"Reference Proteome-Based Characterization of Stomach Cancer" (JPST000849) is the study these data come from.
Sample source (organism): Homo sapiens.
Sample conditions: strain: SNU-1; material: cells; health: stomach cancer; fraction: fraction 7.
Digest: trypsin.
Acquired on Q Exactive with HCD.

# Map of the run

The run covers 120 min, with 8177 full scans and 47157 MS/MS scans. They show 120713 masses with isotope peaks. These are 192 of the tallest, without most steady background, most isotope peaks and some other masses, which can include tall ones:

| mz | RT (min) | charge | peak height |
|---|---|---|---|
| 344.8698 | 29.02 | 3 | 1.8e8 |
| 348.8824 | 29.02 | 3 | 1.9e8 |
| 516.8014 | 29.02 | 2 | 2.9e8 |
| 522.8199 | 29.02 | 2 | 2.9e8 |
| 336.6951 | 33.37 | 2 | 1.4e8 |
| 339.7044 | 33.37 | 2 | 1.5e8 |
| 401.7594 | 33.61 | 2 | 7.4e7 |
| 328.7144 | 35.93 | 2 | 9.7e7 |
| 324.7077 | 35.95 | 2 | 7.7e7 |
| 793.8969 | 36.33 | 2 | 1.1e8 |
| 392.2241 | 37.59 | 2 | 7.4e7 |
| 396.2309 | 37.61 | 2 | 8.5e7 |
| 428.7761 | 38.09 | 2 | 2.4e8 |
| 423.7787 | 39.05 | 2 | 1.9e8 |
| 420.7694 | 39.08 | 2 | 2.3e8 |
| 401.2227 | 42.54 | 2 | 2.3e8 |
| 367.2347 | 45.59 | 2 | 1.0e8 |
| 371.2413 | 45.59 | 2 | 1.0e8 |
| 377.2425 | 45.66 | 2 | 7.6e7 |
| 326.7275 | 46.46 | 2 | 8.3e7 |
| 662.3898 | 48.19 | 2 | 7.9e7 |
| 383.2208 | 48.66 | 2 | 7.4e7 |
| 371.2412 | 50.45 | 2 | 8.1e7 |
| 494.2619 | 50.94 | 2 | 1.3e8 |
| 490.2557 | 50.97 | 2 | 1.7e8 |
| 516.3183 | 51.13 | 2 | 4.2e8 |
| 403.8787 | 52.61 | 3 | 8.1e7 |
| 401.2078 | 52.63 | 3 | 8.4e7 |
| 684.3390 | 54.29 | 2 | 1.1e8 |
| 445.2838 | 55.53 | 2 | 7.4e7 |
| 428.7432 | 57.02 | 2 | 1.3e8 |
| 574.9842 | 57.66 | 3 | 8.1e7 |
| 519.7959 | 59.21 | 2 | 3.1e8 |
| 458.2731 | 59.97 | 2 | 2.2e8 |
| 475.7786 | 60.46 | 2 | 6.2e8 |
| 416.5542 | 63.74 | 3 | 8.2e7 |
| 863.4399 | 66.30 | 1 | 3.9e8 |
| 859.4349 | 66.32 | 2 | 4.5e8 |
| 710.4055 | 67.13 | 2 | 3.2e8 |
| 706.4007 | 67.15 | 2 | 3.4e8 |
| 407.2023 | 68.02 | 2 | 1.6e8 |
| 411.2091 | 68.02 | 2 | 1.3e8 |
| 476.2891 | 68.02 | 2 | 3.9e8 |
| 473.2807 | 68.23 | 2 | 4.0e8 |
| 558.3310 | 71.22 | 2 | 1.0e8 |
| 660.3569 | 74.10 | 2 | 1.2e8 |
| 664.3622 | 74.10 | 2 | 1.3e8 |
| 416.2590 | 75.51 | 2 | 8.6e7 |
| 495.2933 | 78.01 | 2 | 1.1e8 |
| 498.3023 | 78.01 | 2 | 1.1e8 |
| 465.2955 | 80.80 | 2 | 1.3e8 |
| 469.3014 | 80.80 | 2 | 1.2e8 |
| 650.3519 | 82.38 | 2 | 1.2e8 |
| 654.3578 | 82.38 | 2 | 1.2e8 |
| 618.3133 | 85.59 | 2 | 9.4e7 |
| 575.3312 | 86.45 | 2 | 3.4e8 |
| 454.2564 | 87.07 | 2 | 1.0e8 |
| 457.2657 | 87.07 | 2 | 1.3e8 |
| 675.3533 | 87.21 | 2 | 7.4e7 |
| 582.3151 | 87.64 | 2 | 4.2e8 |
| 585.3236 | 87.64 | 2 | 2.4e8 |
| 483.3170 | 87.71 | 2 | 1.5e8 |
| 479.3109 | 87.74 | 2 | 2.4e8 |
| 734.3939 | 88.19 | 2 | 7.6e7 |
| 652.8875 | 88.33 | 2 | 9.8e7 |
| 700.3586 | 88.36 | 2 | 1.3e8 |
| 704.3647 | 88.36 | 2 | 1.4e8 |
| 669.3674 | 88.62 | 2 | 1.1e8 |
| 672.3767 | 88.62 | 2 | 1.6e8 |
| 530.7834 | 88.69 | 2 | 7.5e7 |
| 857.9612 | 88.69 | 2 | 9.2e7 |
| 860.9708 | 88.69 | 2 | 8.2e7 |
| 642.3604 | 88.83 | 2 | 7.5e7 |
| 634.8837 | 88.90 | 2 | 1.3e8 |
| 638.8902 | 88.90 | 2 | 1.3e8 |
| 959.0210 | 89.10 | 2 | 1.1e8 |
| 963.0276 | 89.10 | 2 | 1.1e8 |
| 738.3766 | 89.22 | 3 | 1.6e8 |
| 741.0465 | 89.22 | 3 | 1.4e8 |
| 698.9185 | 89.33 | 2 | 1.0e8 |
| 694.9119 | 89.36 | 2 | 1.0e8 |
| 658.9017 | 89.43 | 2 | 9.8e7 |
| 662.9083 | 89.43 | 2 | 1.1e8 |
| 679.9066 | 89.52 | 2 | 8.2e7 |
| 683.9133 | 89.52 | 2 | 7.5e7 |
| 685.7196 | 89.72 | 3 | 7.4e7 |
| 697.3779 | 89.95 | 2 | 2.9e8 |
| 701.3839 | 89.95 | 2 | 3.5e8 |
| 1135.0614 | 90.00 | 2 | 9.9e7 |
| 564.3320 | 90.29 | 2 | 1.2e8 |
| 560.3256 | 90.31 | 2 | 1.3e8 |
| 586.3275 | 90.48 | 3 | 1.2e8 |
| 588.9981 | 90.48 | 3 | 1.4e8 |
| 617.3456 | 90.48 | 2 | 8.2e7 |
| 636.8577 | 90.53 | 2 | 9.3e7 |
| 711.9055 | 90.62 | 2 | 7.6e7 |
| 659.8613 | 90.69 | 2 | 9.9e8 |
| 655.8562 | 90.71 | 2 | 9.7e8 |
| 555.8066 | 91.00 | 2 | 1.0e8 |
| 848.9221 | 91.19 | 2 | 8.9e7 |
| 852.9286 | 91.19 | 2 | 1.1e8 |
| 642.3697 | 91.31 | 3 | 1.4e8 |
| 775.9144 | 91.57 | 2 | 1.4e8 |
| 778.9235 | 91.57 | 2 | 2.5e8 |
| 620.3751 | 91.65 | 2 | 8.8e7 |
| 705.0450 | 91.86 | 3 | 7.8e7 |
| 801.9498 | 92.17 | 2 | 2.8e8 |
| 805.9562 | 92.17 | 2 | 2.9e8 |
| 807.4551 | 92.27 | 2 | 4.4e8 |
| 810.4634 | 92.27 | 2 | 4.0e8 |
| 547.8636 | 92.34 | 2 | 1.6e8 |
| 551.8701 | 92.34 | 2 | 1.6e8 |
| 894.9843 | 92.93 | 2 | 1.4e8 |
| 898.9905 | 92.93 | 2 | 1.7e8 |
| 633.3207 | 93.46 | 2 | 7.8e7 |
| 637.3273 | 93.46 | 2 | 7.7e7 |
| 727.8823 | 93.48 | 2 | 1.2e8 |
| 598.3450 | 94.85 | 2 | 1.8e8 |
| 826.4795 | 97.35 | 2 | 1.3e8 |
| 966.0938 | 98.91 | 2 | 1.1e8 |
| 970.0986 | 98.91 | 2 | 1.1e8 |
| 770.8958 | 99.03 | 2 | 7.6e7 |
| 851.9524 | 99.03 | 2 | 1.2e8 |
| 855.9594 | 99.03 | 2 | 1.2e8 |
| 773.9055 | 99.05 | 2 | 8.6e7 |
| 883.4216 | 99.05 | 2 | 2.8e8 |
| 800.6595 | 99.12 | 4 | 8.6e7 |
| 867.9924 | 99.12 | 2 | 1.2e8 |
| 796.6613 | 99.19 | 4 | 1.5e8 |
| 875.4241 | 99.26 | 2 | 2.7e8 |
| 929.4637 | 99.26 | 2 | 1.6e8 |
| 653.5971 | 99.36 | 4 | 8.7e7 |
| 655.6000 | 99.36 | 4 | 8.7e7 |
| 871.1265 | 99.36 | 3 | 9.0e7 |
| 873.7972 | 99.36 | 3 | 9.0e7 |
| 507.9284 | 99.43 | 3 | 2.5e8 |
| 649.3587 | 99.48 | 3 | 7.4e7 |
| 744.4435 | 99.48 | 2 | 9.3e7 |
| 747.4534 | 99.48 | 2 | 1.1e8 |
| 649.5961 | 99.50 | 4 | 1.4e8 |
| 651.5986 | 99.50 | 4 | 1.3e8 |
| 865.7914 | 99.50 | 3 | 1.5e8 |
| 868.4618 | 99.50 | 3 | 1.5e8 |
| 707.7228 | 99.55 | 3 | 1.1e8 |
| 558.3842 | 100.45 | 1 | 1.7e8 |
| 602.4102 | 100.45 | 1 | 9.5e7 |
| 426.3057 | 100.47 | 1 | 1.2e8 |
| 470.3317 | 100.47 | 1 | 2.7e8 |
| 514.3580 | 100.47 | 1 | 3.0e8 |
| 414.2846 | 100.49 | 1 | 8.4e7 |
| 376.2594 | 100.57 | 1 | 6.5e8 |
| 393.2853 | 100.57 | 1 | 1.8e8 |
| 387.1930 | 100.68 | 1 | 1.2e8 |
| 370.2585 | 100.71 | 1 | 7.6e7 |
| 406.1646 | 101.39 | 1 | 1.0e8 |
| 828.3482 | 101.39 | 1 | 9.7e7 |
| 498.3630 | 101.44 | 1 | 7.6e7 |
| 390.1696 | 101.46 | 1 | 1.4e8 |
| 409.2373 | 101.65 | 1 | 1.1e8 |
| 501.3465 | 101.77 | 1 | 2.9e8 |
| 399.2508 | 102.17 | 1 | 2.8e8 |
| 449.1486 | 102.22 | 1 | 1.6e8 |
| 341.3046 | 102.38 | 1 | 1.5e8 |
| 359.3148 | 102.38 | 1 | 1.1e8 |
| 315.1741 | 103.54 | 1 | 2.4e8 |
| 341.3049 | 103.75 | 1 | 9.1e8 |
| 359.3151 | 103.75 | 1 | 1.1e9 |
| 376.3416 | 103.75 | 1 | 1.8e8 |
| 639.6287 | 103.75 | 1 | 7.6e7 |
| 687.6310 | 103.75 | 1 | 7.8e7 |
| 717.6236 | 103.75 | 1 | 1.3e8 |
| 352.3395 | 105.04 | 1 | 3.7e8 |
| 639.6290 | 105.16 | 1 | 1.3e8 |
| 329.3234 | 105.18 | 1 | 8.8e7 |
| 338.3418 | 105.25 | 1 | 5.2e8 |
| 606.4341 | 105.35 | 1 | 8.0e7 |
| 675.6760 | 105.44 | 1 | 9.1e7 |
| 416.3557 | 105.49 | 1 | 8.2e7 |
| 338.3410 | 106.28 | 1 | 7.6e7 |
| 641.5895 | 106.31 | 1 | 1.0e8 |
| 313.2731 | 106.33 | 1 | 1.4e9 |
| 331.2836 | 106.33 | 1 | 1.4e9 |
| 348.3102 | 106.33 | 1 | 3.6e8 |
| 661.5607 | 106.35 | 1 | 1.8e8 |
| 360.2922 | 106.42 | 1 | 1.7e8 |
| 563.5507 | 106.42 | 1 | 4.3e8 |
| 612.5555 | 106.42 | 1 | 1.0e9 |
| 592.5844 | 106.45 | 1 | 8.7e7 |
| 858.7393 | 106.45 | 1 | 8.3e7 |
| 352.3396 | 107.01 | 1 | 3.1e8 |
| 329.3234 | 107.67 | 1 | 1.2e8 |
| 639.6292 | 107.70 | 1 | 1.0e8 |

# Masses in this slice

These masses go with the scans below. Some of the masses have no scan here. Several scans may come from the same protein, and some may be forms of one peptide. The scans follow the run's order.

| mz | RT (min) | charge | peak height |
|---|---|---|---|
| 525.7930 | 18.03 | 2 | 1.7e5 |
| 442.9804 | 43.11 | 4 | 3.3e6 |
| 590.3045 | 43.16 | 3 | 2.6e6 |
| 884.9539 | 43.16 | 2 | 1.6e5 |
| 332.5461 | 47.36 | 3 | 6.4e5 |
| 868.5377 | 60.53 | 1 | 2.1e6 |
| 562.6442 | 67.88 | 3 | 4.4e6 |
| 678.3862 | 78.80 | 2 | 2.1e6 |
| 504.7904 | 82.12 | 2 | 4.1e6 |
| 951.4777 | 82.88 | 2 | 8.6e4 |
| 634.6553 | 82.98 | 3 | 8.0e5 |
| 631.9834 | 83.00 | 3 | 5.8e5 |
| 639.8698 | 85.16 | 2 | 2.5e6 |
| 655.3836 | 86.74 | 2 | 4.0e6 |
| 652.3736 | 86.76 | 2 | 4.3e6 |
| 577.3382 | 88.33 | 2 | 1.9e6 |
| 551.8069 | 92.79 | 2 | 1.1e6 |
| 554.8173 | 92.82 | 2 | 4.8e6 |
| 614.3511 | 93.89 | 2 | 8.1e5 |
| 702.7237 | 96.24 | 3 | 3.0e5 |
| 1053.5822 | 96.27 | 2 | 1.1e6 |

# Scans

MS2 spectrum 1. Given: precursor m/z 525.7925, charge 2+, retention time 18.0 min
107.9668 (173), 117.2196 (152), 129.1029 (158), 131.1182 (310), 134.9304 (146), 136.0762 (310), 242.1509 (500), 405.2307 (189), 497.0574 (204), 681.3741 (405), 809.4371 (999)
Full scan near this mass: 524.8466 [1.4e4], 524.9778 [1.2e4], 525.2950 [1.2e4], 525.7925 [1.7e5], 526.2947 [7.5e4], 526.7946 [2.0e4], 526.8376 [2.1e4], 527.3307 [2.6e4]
Ions assigned: 405.2307 -> y3 +SHR(+6), 681.3741 -> y5 +YI, 809.4371 -> y6 +Q, 242.1509 -> b2 +IQ, 136.0762 -> imm Y
Peptide candidates:
  IQQYISHR(+6) (confidence 0.70)
Protein: Endoribonuclease LACTB2 (LACTB2, Q53H82), if the peptide is right

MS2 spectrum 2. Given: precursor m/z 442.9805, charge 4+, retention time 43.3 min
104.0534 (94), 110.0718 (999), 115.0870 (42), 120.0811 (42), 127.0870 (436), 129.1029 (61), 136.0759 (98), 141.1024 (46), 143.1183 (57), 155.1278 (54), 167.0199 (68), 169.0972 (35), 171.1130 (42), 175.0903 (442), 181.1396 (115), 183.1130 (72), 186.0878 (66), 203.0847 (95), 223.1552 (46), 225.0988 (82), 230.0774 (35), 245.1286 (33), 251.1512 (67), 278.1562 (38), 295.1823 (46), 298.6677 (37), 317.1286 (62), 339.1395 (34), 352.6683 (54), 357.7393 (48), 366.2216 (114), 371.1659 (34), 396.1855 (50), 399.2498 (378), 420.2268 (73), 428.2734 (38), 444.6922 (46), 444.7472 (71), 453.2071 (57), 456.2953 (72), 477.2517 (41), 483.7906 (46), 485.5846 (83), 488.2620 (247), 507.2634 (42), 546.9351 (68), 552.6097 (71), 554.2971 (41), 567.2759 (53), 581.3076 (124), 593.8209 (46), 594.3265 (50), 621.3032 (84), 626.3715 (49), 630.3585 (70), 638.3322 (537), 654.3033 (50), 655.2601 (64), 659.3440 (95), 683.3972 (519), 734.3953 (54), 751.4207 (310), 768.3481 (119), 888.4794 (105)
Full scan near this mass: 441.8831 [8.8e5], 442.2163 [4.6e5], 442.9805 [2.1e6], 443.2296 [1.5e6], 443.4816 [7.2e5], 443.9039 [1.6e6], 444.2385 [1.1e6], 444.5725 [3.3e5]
Ions assigned: 181.1396 -> y1 +R(+6), 295.1823 -> y2 +N, 366.2216 -> y3 +A, 581.3076 -> y5 +SQ, 638.3322 -> y6 +G, 751.4207 -> y7 +L, 888.4794 -> y8 +H, 593.8209 -> y11^2 +NAL, 659.3440 -> y12^2 +M, 485.5846 -> y13^3 +H, 552.6097 -> y15^3 +NS, 768.3481 -> b7, 278.1562 -> y2-17, 477.2517 -> y4-17, 621.3032 -> y6-17, 734.3953 -> y7-17, 143.1183 -> LG-28 internal, 171.1130 -> LG internal, 186.0878 -> NA internal, 223.1552 -> LH-28 internal, 225.0988 -> SH internal, 251.1512 -> LH internal, 317.1286 -> MNA internal, 339.1395 -> NSH internal, 104.0534 -> imm M, 110.0718 -> imm H, 594.3265 -> y11^2 13C
Peptide candidates:
  LNSHMNALHLGSQANR(+6) (confidence 0.99)
Protein: Glucose-6-phosphate 1-dehydrogenase (G6PD, P11413)

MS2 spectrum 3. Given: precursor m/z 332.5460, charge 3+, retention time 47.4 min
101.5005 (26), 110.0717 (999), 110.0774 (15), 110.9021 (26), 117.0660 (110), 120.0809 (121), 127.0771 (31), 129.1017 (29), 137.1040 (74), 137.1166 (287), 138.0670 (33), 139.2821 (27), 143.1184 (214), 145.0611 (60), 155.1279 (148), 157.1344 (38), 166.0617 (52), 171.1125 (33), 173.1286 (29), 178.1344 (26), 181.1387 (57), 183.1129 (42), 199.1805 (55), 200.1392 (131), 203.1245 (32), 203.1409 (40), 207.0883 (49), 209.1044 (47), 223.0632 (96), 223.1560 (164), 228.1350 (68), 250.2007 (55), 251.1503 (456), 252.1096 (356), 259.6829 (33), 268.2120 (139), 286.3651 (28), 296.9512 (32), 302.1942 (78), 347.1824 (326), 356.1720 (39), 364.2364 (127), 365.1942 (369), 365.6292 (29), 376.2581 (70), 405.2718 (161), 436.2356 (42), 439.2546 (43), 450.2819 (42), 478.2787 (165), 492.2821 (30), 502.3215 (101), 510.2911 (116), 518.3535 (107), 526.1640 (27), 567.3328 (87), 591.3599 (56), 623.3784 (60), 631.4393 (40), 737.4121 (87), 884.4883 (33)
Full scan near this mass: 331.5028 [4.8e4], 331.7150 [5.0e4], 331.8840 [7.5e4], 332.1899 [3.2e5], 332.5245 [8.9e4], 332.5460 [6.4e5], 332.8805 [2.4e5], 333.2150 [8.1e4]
Ions assigned: 155.1279 -> y1 +K(+8), 268.2120 -> y2 +L, 405.2718 -> y3 +H, 203.1409 -> y3^2, 518.3535 -> y4 +L, 259.6829 -> y4^2, 631.4393 -> y5 +L, 252.1096 -> b2 +HN, 365.1942 -> b3 +L, 478.2787 -> b4 +L, 591.3599 -> b5 +L, 137.1166 -> y1-18, 250.2007 -> y2-18, 347.1824 -> b3-18, 450.2819 -> a4, 200.1392 -> NL-28 internal, 223.1560 -> LH-28 internal, 228.1350 -> NL internal, 251.1503 -> LH internal, 364.2364 -> LLH internal, 110.0717 -> imm H
Peptide candidates:
  HNLLLHLK(+8) (confidence 0.99)
Protein: Endoribonuclease LACTB2 (LACTB2, Q53H82)

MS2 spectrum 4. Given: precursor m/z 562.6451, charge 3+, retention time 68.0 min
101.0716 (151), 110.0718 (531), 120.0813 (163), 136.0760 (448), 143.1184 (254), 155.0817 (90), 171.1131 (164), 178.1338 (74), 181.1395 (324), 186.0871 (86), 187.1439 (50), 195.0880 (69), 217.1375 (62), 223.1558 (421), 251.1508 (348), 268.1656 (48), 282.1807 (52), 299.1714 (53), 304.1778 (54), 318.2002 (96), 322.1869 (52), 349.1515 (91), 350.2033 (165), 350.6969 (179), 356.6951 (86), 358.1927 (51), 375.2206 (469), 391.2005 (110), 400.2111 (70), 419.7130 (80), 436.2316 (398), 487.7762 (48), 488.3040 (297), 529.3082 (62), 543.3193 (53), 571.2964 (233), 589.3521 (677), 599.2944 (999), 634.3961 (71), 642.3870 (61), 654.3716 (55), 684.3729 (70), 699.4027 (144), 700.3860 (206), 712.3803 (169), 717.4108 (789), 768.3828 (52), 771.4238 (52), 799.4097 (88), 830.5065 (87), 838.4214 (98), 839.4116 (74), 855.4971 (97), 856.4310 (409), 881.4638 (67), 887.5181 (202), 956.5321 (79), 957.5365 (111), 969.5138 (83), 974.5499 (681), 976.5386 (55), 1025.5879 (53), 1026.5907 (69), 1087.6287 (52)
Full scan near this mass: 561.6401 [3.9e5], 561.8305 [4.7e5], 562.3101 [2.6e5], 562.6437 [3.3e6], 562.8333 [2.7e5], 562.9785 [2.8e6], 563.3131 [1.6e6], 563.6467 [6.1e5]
Ions assigned: 181.1395 -> y1 +R(+6), 318.2002 -> y2 +H, 375.2206 -> y3 +G, 488.3040 -> y4 +I, 589.3521 -> y5 +T, 717.4108 -> y6 +Q, 887.5181 -> y8 +GI, 974.5499 -> y9 +S, 487.7762 -> y9^2, 1087.6287 -> y10 +I, 251.1508 -> b2 +HI, 322.1869 -> b3 +A, 436.2316 -> b4 +N, 599.2944 -> b5 +Y, 712.3803 -> b6 +I, 356.6951 -> b6^2, 799.4097 -> b7 +S, 400.2111 -> b7^2, 856.4310 -> b8 +G, 969.5138 -> b9 +I, 358.1927 -> y3-17, 699.4027 -> y6-18, 700.3860 -> y6-17, 350.2033 -> y6-18^2, 350.6969 -> y6-17^2, 956.5321 -> y9-18, 304.1778 -> b3-18, 391.2005 -> b7-18^2, 838.4214 -> b8-18, 839.4116 -> b8-17, 419.7130 -> b8-18^2, 223.1558 -> a2, 571.2964 -> a5, 143.1184 -> GI-28 internal, 171.1131 -> GI internal, 186.0871 -> AN internal, 195.0880 -> GH internal, 299.1714 -> IAN internal, 349.1515 -> ANY internal, 101.0716 -> imm Q, 110.0718 -> imm H, 136.0760 -> imm Y
Peptide candidates:
  HIANYISGIQTIGHR(+6) (confidence 0.99)
Protein: Splicing factor 3B subunit 3 (SF3B3, Q15393)

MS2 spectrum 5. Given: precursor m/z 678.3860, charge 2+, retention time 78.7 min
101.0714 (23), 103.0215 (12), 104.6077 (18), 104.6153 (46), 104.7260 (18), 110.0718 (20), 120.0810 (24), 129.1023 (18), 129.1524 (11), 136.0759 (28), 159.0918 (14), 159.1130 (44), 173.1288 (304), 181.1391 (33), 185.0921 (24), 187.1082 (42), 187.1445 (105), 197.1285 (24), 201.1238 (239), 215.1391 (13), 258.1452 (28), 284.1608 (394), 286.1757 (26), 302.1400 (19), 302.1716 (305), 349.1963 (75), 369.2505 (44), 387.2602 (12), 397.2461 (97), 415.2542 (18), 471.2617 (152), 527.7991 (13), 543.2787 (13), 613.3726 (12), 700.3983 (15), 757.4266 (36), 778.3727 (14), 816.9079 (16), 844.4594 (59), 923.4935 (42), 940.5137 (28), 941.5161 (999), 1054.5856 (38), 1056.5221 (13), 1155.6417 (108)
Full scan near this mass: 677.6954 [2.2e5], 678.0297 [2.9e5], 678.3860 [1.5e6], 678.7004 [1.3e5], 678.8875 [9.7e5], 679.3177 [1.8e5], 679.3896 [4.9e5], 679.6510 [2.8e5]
Ions assigned: 181.1391 -> y1 +R(+6), 613.3726 -> y5, 700.3983 -> y6 +S, 757.4266 -> y7 +G, 844.4594 -> y8 +S, 941.5161 -> y9 +P, 471.2617 -> y9^2, 1054.5856 -> y10 +I, 527.7991 -> y10^2, 1155.6417 -> y11 +T, 201.1238 -> b2 +TV, 302.1716 -> b3 +T, 415.2542 -> b4 +I, 923.4935 -> y9-18, 284.1608 -> b3-18, 397.2461 -> b4-18, 173.1288 -> a2, 387.2602 -> a4, 185.0921 -> PS internal, 187.1445 -> TI-28 internal, 197.1285 -> TI-18 internal, 215.1391 -> TI internal, 286.1757 -> TLA internal, 543.2787 -> PSGSTL internal, 120.0810 -> imm F
Peptide candidates:
  TVTIPSGSTLAFR(+6) (confidence 0.99)
Protein: Gasdermin-D (GSDMD, P57764)

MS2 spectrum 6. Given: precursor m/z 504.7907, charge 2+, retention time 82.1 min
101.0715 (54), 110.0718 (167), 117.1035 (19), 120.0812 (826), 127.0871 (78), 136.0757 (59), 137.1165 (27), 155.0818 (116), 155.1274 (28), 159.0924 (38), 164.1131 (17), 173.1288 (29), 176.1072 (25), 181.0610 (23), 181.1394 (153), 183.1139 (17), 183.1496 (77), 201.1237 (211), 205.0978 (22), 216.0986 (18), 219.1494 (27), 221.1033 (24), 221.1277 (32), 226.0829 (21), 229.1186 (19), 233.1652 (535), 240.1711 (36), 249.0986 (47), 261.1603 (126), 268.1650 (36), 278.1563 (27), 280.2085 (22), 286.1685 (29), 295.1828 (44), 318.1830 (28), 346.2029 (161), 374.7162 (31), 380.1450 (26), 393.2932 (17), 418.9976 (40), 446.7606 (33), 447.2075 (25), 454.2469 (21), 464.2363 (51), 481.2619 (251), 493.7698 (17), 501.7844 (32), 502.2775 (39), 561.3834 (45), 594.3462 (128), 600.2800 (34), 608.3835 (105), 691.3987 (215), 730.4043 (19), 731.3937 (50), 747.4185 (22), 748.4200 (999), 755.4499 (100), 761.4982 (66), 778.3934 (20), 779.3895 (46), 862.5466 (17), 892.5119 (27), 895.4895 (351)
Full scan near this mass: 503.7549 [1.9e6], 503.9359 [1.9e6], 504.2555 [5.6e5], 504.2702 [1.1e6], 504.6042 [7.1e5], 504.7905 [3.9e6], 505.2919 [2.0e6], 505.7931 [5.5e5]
Ions assigned: 181.1394 -> y1 +R(+6), 295.1828 -> y2 +N, 481.2619 -> y3 +W, 594.3462 -> y4 +I, 691.3987 -> y5 +P, 346.2029 -> y5^2, 748.4200 -> y6 +G, 374.7162 -> y6^2, 895.4895 -> y7 +F, 261.1603 -> b2 +IF, 318.1830 -> b3 +G, 164.1131 -> y1-17, 278.1563 -> y2-17, 464.2363 -> y3-17, 731.3937 -> y6-17, 233.1652 -> a2, 127.0871 -> GP-28 internal, 155.0818 -> GP internal, 205.0978 -> FG internal, 268.1650 -> GPI internal, 454.2469 -> GPIW internal, 120.0812 -> imm F, 159.0924 -> imm W
Peptide candidates:
  IFGPIWNR(+6) (confidence 0.99)
Protein: Glucose-6-phosphate 1-dehydrogenase (G6PD, P11413)

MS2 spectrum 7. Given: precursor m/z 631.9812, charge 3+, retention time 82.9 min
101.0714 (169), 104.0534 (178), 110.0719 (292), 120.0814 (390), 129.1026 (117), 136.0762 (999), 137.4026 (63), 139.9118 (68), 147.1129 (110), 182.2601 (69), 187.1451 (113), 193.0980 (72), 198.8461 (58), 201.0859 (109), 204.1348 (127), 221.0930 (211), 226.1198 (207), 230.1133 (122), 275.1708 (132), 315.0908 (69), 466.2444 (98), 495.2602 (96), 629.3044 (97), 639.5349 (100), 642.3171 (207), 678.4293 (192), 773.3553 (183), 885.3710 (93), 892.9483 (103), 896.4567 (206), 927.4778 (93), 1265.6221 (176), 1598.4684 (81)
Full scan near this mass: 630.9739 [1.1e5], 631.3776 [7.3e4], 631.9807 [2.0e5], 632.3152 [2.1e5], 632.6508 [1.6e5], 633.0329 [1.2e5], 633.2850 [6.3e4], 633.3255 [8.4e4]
Ions assigned: 147.1129 -> y1 +K, 204.1348 -> y2 +G, 275.1708 -> y3 +A, 495.2602 -> y5 +GY, 642.3171 -> y6 +F, 773.3553 -> y7 +M, 1265.6221 -> y12, 221.0930 -> b2 +YG, 629.3044 -> b6, 896.4567 -> b9 +PVA, 129.1026 -> y1-18, 193.0980 -> a2, 226.1198 -> PQ internal, 101.0714 -> imm Q, 104.0534 -> imm M, 110.0719 -> imm H, 120.0814 -> imm F, 136.0762 -> imm Y
Peptide candidates:
  YGLSAHPVAPQMFGYAGK (confidence 0.99)
Protein: Sterol carrier protein 2 (SCP2, P22307)

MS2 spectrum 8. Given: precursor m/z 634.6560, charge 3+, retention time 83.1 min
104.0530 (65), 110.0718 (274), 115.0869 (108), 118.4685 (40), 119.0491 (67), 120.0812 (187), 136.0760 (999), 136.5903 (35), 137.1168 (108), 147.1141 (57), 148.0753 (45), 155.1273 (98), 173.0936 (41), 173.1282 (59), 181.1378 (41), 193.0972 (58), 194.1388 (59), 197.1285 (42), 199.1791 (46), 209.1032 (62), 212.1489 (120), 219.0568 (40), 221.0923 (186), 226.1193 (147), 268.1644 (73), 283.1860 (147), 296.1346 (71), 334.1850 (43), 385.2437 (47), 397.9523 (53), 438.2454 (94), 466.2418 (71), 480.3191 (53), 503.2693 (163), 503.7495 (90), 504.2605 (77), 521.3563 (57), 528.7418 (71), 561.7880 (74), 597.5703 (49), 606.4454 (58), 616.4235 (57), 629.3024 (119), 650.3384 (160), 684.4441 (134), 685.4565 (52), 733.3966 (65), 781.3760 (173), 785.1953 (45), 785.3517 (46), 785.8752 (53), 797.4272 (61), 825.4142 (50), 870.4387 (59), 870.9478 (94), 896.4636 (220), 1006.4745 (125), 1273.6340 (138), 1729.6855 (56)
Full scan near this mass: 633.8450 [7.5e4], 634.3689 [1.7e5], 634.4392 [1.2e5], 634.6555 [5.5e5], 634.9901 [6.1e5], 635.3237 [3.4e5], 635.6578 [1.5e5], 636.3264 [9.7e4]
Against scan 7, this peptide measures about 8.02 Da heavier. Shared peaks include that scan's b2, b6 and b9. Moved by the same mass: scan 7's y6 to 650.3384, y7 to 781.3760, y12 to 1273.6340.
Ions assigned: 155.1273 -> y1 +K(+8), 212.1489 -> y2 +G, 283.1860 -> y3 +A, 503.2693 -> y5 +GY, 650.3384 -> y6 +F, 781.3760 -> y7 +M, 503.7495 -> y9^2 +PQ, 1273.6340 -> y12 +PVA, 221.0923 -> b2 +YG, 629.3024 -> b6, 825.4142 -> b8 +PV, 896.4636 -> b9 +A, 137.1168 -> y1-18, 194.1388 -> y2-18, 193.0972 -> a2, 797.4272 -> a8, 197.1285 -> PV internal, 209.1032 -> AH internal, 226.1193 -> PQ internal, 268.1644 -> PVA internal, 296.1346 -> SAH internal, 334.1850 -> HPV internal, 104.0530 -> imm M, 110.0718 -> imm H, 120.0812 -> imm F, 136.0760 -> imm Y
Peptide candidates:
  YGLSAHPVAPQMFGYAGK(+8) (confidence 0.99)
Protein: Sterol carrier protein 2 (SCP2, P22307)

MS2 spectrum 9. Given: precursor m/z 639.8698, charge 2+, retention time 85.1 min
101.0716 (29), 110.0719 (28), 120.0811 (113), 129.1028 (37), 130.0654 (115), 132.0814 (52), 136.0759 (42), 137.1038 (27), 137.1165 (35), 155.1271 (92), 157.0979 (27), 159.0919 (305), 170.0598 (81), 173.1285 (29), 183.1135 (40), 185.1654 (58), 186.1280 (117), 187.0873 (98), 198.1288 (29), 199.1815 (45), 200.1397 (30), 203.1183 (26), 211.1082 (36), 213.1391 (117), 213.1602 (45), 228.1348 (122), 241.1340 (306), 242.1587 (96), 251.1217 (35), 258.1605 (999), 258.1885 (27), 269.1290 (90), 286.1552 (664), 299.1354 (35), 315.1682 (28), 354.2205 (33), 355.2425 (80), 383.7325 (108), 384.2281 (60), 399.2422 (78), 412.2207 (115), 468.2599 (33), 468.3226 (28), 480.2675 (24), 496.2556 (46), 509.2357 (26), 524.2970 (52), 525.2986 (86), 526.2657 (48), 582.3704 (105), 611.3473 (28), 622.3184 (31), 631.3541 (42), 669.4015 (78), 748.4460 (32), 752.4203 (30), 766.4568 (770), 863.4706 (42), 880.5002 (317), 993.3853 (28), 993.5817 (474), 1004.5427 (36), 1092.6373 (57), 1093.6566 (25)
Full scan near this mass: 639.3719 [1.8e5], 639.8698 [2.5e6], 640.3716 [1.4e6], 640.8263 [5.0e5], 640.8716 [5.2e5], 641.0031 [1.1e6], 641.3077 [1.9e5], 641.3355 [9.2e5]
Ions assigned: 155.1271 -> y1 +K(+8), 242.1587 -> y2 +S, 355.2425 -> y3 +I, 468.3226 -> y4 +L, 582.3704 -> y6 +GG, 669.4015 -> y7 +S, 766.4568 -> y8 +P, 383.7325 -> y8^2, 880.5002 -> y9 +N, 993.5817 -> y10 +I, 1092.6373 -> y11 +V, 286.1552 -> b2 +WV, 399.2422 -> b3 +I, 137.1165 -> y1-18, 748.4460 -> y8-18, 863.4706 -> y9-17, 496.2556 -> b4-17, 258.1605 -> a2, 631.3541 -> precursor-17^2, 185.1654 -> VI-28 internal, 200.1397 -> IN-28 internal, 213.1602 -> VI internal, 228.1348 -> IN internal, 299.1354 -> NPS internal, 315.1682 -> SGGL internal, 412.2207 -> INPS internal, 159.0919 -> imm W
Peptide candidates:
  WVINPSGGLISK(+8) (confidence 0.99)
Protein: Sterol carrier protein 2 (SCP2, P22307)

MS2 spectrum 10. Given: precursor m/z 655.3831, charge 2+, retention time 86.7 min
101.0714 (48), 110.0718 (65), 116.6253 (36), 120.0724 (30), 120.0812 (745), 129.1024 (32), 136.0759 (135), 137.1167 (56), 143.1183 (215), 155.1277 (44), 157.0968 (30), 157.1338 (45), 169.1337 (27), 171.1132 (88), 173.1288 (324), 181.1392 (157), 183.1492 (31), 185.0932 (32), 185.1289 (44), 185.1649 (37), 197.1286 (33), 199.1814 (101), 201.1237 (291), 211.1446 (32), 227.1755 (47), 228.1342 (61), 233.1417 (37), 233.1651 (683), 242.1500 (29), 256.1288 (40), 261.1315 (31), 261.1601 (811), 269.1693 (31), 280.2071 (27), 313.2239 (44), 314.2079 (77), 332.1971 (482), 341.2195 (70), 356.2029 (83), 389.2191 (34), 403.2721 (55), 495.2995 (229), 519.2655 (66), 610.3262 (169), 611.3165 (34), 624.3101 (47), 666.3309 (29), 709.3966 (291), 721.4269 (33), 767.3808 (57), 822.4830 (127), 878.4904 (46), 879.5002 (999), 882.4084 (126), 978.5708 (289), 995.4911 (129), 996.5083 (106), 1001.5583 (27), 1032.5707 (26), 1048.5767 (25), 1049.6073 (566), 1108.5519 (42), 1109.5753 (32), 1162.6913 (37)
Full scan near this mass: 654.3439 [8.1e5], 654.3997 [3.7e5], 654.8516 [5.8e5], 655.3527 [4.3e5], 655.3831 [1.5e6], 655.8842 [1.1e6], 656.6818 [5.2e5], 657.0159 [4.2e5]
Ions assigned: 181.1392 -> y1 +R(+6), 280.2071 -> y2 +V, 495.2995 -> y4 +NT, 610.3262 -> y5 +D, 709.3966 -> y6 +V, 822.4830 -> y7 +L, 879.5002 -> y8 +G, 978.5708 -> y9 +V, 1049.6073 -> y10 +A, 1162.6913 -> y11 +L, 261.1601 -> b2 +FL, 332.1971 -> b3 +A, 1032.5707 -> y10-17, 233.1651 -> a2, 129.1024 -> VG-28 internal, 143.1183 -> AV-28 internal, 157.0968 -> VG internal, 157.1338 -> LA-28 internal, 171.1132 -> AV internal, 173.1288 -> TV-28 internal, 185.1289 -> LA internal, 201.1237 -> TV internal, 228.1342 -> AVG internal, 341.2195 -> LAVG internal, 120.0812 -> imm F
Peptide candidates:
  FLAVGLVDNTVR(+6) (confidence 0.99)
Protein: Splicing factor 3B subunit 3 (SF3B3, Q15393)

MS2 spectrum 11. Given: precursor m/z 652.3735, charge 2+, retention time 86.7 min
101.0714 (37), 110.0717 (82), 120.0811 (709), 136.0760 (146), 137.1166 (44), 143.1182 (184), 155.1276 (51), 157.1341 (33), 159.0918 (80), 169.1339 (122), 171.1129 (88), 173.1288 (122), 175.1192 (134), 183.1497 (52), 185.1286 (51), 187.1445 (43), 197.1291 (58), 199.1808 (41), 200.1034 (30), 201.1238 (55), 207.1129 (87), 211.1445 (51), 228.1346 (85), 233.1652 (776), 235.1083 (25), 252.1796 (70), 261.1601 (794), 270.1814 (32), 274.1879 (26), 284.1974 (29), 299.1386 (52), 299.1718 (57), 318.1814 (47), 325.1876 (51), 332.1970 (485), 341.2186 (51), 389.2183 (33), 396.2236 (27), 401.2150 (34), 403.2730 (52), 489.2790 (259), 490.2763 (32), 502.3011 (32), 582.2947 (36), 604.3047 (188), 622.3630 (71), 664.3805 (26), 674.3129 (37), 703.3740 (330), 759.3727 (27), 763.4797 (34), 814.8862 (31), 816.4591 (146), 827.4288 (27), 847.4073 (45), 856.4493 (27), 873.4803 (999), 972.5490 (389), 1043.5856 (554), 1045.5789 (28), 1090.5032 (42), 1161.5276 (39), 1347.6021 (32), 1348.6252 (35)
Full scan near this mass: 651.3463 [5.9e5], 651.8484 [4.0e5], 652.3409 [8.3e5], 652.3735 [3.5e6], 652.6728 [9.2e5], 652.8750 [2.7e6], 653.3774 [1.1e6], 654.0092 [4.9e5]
Against scan 10, this peptide measures about 6.02 Da lighter. The peaks in common include scan 10's b2 and b3. Shifted by that mass: that scan's y1 to 175.1192, y2 to 274.1879, y4 to 489.2790, y5 to 604.3047, y6 to 703.3740.
Ions assigned: 175.1192 -> y1 +R, 274.1879 -> y2 +V, 489.2790 -> y4 +NT, 604.3047 -> y5 +D, 703.3740 -> y6 +V, 816.4591 -> y7 +L, 873.4803 -> y8 +G, 972.5490 -> y9 +V, 1043.5856 -> y10 +A, 261.1601 -> b2 +FL, 332.1970 -> b3 +A, 856.4493 -> y8-17, 233.1652 -> a2, 143.1182 -> AV-28 internal, 157.1341 -> LA-28 internal, 171.1129 -> AV internal, 173.1288 -> TV-28 internal, 185.1286 -> LA internal, 201.1238 -> TV internal, 228.1346 -> AVG internal, 270.1814 -> VGL internal, 284.1974 -> LAV internal, 341.2186 -> LAVG internal, 120.0811 -> imm F
Peptide candidates:
  FLAVGLVDNTVR (confidence 0.99)
Protein: Splicing factor 3B subunit 3 (SF3B3, Q15393)

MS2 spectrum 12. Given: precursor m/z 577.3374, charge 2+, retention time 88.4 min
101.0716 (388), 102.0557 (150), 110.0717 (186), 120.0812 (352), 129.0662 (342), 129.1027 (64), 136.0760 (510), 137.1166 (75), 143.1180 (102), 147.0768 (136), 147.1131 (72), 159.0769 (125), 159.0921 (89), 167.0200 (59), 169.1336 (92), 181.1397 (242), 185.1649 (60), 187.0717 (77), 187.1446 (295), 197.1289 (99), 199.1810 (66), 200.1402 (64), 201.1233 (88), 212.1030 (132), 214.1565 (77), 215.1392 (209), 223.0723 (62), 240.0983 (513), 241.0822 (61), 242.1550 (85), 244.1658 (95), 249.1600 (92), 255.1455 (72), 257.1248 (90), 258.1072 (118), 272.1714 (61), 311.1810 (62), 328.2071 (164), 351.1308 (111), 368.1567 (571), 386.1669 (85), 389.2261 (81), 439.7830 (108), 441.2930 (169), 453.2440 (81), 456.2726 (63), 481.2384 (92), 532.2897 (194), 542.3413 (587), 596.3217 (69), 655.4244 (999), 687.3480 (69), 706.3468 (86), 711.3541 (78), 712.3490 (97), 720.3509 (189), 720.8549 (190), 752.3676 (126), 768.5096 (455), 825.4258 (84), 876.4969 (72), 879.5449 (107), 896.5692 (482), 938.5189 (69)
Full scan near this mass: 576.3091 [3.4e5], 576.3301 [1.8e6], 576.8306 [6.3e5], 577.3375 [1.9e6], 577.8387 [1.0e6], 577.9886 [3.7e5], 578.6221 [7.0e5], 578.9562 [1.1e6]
Ions assigned: 181.1397 -> y1 +R(+6), 328.2071 -> y2 +F, 441.2930 -> y3 +L, 542.3413 -> y4 +T, 655.4244 -> y5 +L, 768.5096 -> y6 +I, 896.5692 -> y7 +Q, 258.1072 -> b2 +EQ, 386.1669 -> b3 +Q, 311.1810 -> y2-17, 879.5449 -> y7-17, 439.7830 -> y7-18^2, 240.0983 -> b2-18, 241.0822 -> b2-17, 368.1567 -> b3-18, 481.2384 -> b4-18, 102.0557 -> a1, 187.1446 -> LT-28 internal, 197.1289 -> LT-18 internal, 215.1392 -> LT internal, 257.1248 -> QQ internal, 101.0716 -> imm Q, 120.0812 -> imm F
Peptide candidates:
  EQQILTLFR(+6) (confidence 0.99)
Protein: Endoribonuclease LACTB2 (LACTB2, Q53H82)

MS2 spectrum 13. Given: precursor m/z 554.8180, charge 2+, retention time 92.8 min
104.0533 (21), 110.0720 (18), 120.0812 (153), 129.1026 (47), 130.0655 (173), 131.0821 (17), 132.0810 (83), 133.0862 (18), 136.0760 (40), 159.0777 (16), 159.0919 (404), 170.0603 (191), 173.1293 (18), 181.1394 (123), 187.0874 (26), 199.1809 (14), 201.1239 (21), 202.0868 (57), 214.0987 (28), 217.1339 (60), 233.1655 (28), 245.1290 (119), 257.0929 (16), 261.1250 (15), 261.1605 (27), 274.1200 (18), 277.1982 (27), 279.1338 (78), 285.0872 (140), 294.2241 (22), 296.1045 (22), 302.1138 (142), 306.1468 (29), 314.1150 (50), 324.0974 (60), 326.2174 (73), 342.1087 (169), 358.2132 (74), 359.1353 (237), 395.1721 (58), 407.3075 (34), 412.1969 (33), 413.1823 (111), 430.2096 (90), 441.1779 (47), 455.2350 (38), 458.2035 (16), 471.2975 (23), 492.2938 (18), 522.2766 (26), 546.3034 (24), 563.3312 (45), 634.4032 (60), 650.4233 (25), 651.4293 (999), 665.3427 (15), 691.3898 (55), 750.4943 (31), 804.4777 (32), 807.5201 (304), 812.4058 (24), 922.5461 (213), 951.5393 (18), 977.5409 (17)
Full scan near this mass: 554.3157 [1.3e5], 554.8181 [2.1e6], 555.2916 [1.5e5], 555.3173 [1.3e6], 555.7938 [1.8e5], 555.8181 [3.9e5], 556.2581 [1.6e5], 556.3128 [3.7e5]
Ions assigned: 181.1394 -> y1 +R(+6), 294.2241 -> y2 +L, 407.3075 -> y3 +I, 651.4293 -> y5 +PF, 326.2174 -> y5^2, 750.4943 -> y6 +V, 807.5201 -> y7 +G, 922.5461 -> y8 +D, 302.1138 -> b2 +WD, 359.1353 -> b3 +G, 458.2035 -> b4 +V, 277.1982 -> y2-17, 634.4032 -> y5-17, 274.1200 -> a2, 430.2096 -> a4, 546.3034 -> precursor-17^2, 217.1339 -> PF-28 internal, 233.1655 -> FI-28 internal, 245.1290 -> PF internal, 261.1605 -> FI internal, 358.2132 -> PFI internal, 471.2975 -> PFIL internal, 120.0812 -> imm F, 159.0919 -> imm W
Peptide candidates:
  WDGVPFILR(+6) (confidence 0.99)
Protein: Glucose-6-phosphate 1-dehydrogenase (G6PD, P11413)

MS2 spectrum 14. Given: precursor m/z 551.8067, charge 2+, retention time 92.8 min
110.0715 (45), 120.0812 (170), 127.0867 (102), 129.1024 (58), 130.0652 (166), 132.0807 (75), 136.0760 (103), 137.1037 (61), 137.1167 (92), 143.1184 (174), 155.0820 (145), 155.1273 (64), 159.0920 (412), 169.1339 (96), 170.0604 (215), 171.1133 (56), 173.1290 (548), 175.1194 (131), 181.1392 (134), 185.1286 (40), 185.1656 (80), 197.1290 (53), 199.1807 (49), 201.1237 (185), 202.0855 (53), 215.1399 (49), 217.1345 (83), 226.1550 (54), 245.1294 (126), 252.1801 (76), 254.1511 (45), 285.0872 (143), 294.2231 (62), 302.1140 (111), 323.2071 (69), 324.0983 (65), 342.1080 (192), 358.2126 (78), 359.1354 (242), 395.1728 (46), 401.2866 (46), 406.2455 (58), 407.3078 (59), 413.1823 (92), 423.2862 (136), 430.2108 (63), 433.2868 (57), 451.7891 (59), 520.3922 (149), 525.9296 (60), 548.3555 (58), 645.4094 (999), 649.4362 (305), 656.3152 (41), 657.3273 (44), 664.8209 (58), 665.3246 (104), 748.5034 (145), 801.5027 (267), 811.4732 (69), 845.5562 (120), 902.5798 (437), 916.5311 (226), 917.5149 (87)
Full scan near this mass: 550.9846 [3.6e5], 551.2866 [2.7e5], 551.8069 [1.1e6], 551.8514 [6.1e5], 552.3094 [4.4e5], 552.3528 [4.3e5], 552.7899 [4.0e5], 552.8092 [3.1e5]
Against scan 13, the neutral mass is about 6.02 Da lighter. Recurring here: that scan's b2 and b3. Moved by the same mass, divided by the ion's charge: scan 13's y1 to 175.1194, y3 to 401.2866, y5 to 645.4094, y5^2 to 323.2071, y7 to 801.5027.
Ions assigned: 175.1194 -> y1 +R, 401.2866 -> y3 +IL, 548.3555 -> y4 +F, 645.4094 -> y5 +P, 323.2071 -> y5^2, 801.5027 -> y7 +GV, 916.5311 -> y8 +D, 302.1140 -> b2 +WD, 359.1354 -> b3 +G, 254.1511 -> GVP internal, 358.2126 -> PFI internal, 120.0812 -> imm F, 159.0920 -> imm W
Peptide candidates:
  WDGVPFILR (confidence 0.99)
Protein: Glucose-6-phosphate 1-dehydrogenase (G6PD, P11413)

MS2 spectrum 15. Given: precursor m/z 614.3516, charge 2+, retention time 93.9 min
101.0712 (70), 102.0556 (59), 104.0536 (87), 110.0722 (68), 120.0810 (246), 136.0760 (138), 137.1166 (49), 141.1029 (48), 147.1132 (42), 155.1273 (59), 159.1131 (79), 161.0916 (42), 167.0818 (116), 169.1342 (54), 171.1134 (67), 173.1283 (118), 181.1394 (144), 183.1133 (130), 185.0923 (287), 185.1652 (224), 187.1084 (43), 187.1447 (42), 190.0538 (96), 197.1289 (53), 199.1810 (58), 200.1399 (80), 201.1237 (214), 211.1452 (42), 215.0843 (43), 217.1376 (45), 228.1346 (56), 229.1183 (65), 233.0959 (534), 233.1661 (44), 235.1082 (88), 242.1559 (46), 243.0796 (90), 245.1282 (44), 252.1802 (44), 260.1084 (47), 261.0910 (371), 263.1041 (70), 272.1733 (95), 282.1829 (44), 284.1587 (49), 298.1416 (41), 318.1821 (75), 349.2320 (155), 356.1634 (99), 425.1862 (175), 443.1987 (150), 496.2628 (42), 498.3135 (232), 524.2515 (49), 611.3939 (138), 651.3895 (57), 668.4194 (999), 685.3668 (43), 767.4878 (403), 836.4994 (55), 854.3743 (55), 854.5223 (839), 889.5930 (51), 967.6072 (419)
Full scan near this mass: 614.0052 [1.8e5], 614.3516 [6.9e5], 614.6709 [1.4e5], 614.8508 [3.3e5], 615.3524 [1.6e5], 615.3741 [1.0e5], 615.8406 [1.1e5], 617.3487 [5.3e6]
Ions assigned: 181.1394 -> y1 +R(+6), 498.3135 -> y4 +GFL, 611.3939 -> y5 +L, 668.4194 -> y6 +G, 767.4878 -> y7 +V, 854.5223 -> y8 +S, 967.6072 -> y9 +L, 261.0910 -> b2 +EM, 651.3895 -> y6-17, 243.0796 -> b2-18, 356.1634 -> b3-18, 443.1987 -> b4-18, 102.0556 -> a1, 233.0959 -> a2, 159.1131 -> SV-28 internal, 171.1134 -> GL internal, 173.1283 -> LS-28 internal, 183.1133 -> LS-18 internal, 187.1084 -> SV internal, 201.1237 -> LS internal, 228.1346 -> GLG internal, 318.1821 -> LGF internal, 104.0536 -> imm M, 120.0810 -> imm F
Peptide candidates:
  EMLSVGLGFLR(+6) (confidence 0.90)
Protein: Protein LYRIC (MTDH, Q86UE4)

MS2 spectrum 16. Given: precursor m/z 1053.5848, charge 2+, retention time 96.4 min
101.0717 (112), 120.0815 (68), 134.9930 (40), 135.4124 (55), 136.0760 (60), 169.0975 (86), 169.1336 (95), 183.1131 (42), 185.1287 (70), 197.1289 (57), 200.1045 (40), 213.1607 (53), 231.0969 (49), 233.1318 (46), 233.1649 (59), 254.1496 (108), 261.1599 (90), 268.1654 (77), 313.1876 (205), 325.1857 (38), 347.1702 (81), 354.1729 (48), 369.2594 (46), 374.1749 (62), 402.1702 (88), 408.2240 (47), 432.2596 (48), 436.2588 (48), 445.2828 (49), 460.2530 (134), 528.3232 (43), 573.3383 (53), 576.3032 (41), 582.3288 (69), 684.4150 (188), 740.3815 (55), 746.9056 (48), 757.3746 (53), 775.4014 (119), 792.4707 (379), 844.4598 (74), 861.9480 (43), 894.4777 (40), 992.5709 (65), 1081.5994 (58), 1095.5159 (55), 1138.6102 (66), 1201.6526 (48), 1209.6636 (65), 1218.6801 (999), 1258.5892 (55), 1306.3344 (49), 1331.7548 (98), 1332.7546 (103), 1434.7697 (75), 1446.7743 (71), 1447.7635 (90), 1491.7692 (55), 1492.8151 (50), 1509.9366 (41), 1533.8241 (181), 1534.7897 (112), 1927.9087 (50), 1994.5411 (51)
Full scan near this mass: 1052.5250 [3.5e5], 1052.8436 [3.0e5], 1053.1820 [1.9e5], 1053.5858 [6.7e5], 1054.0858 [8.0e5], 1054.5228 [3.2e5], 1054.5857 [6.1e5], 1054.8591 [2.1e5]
Ions assigned: 582.3288 -> y5, 792.4707 -> y7 +PL, 992.5709 -> y9 +TV, 1218.6801 -> y11 +PE, 1331.7548 -> y12 +I, 1446.7743 -> y13 +D, 1533.8241 -> y14 +S, 185.1287 -> b2 +IA, 313.1876 -> b3 +Q, 460.2530 -> b4 +F, 573.3383 -> b5 +L, 775.4014 -> b7 +SD, 1201.6526 -> y11-17, 757.3746 -> b7-18, 432.2596 -> a4, 169.1336 -> VP-28 internal, 197.1289 -> VP internal, 200.1045 -> AQ internal, 231.0969 -> ET internal, 233.1649 -> FL-28 internal, 261.1599 -> FL internal, 347.1702 -> AQF internal, 101.0717 -> imm Q, 120.0815 -> imm F, 1332.7546 -> y12 13C
Peptide candidates:
  IAQFLSDIPETVPLSTVNR(+6) (confidence 0.99)
Protein: 3-ketoacyl-CoA thiolase, peroxisomal (ACAA1, P09110)

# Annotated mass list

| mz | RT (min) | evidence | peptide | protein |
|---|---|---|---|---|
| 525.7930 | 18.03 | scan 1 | IQQYISHR(+6) (uncertain) | LACTB2, if the peptide is right |
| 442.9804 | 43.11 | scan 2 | LNSHMNALHLGSQANR(+6) | G6PD |
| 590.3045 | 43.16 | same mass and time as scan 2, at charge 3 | LNSHMNALHLGSQANR(+6) | G6PD |
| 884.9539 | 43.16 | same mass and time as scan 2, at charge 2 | LNSHMNALHLGSQANR(+6) | G6PD |
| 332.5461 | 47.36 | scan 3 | HNLLLHLK(+8) | LACTB2 |
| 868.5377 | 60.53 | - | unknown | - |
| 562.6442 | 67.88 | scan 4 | HIANYISGIQTIGHR(+6) | SF3B3 |
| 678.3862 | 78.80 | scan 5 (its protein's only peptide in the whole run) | TVTIPSGSTLAFR(+6) | GSDMD (rests on one peptide) |
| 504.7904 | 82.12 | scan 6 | IFGPIWNR(+6) | G6PD |
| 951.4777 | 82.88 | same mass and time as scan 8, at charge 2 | YGLSAHPVAPQMFGYAGK(+8) | SCP2 |
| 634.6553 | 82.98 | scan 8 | YGLSAHPVAPQMFGYAGK(+8) | SCP2 |
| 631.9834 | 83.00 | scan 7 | YGLSAHPVAPQMFGYAGK | SCP2 |
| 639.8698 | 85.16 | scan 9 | WVINPSGGLISK(+8) | SCP2 |
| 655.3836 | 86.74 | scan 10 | FLAVGLVDNTVR(+6) | SF3B3 |
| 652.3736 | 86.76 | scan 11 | FLAVGLVDNTVR | SF3B3 |
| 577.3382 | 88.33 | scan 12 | EQQILTLFR(+6) | LACTB2 |
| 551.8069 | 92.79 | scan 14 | WDGVPFILR | G6PD |
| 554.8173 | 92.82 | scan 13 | WDGVPFILR(+6) | G6PD |
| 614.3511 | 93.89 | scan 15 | EMLSVGLGFLR(+6) | MTDH |
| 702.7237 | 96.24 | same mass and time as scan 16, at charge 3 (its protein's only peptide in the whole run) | IAQFLSDIPETVPLSTVNR(+6) | ACAA1 (rests on one peptide) |
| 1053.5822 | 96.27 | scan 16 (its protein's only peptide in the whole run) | IAQFLSDIPETVPLSTVNR(+6) | ACAA1 (rests on one peptide) |

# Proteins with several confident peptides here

- Scans 2, 6, 13 and 14: 3 peptides of Glucose-6-phosphate 1-dehydrogenase (G6PD, P11413). These scans cover residues 121-136, 220-227 and 349-357 of its 515 residues.
- Scans 3 and 12: 2 peptides of Endoribonuclease LACTB2 (LACTB2, Q53H82). These scans cover residues 221-229 and 259-266 of its 288 residues. Scan 1 may belong here too.
- Scans 4, 10 and 11: 2 peptides of Splicing factor 3B subunit 3 (SF3B3, Q15393). These scans cover residues 604-615 and 985-999 of its 1217 residues.
- Scans 7, 8 and 9: 2 peptides of Sterol carrier protein 2 (SCP2, P22307). These scans cover residues 151-168 and 342-353 of its 547 residues.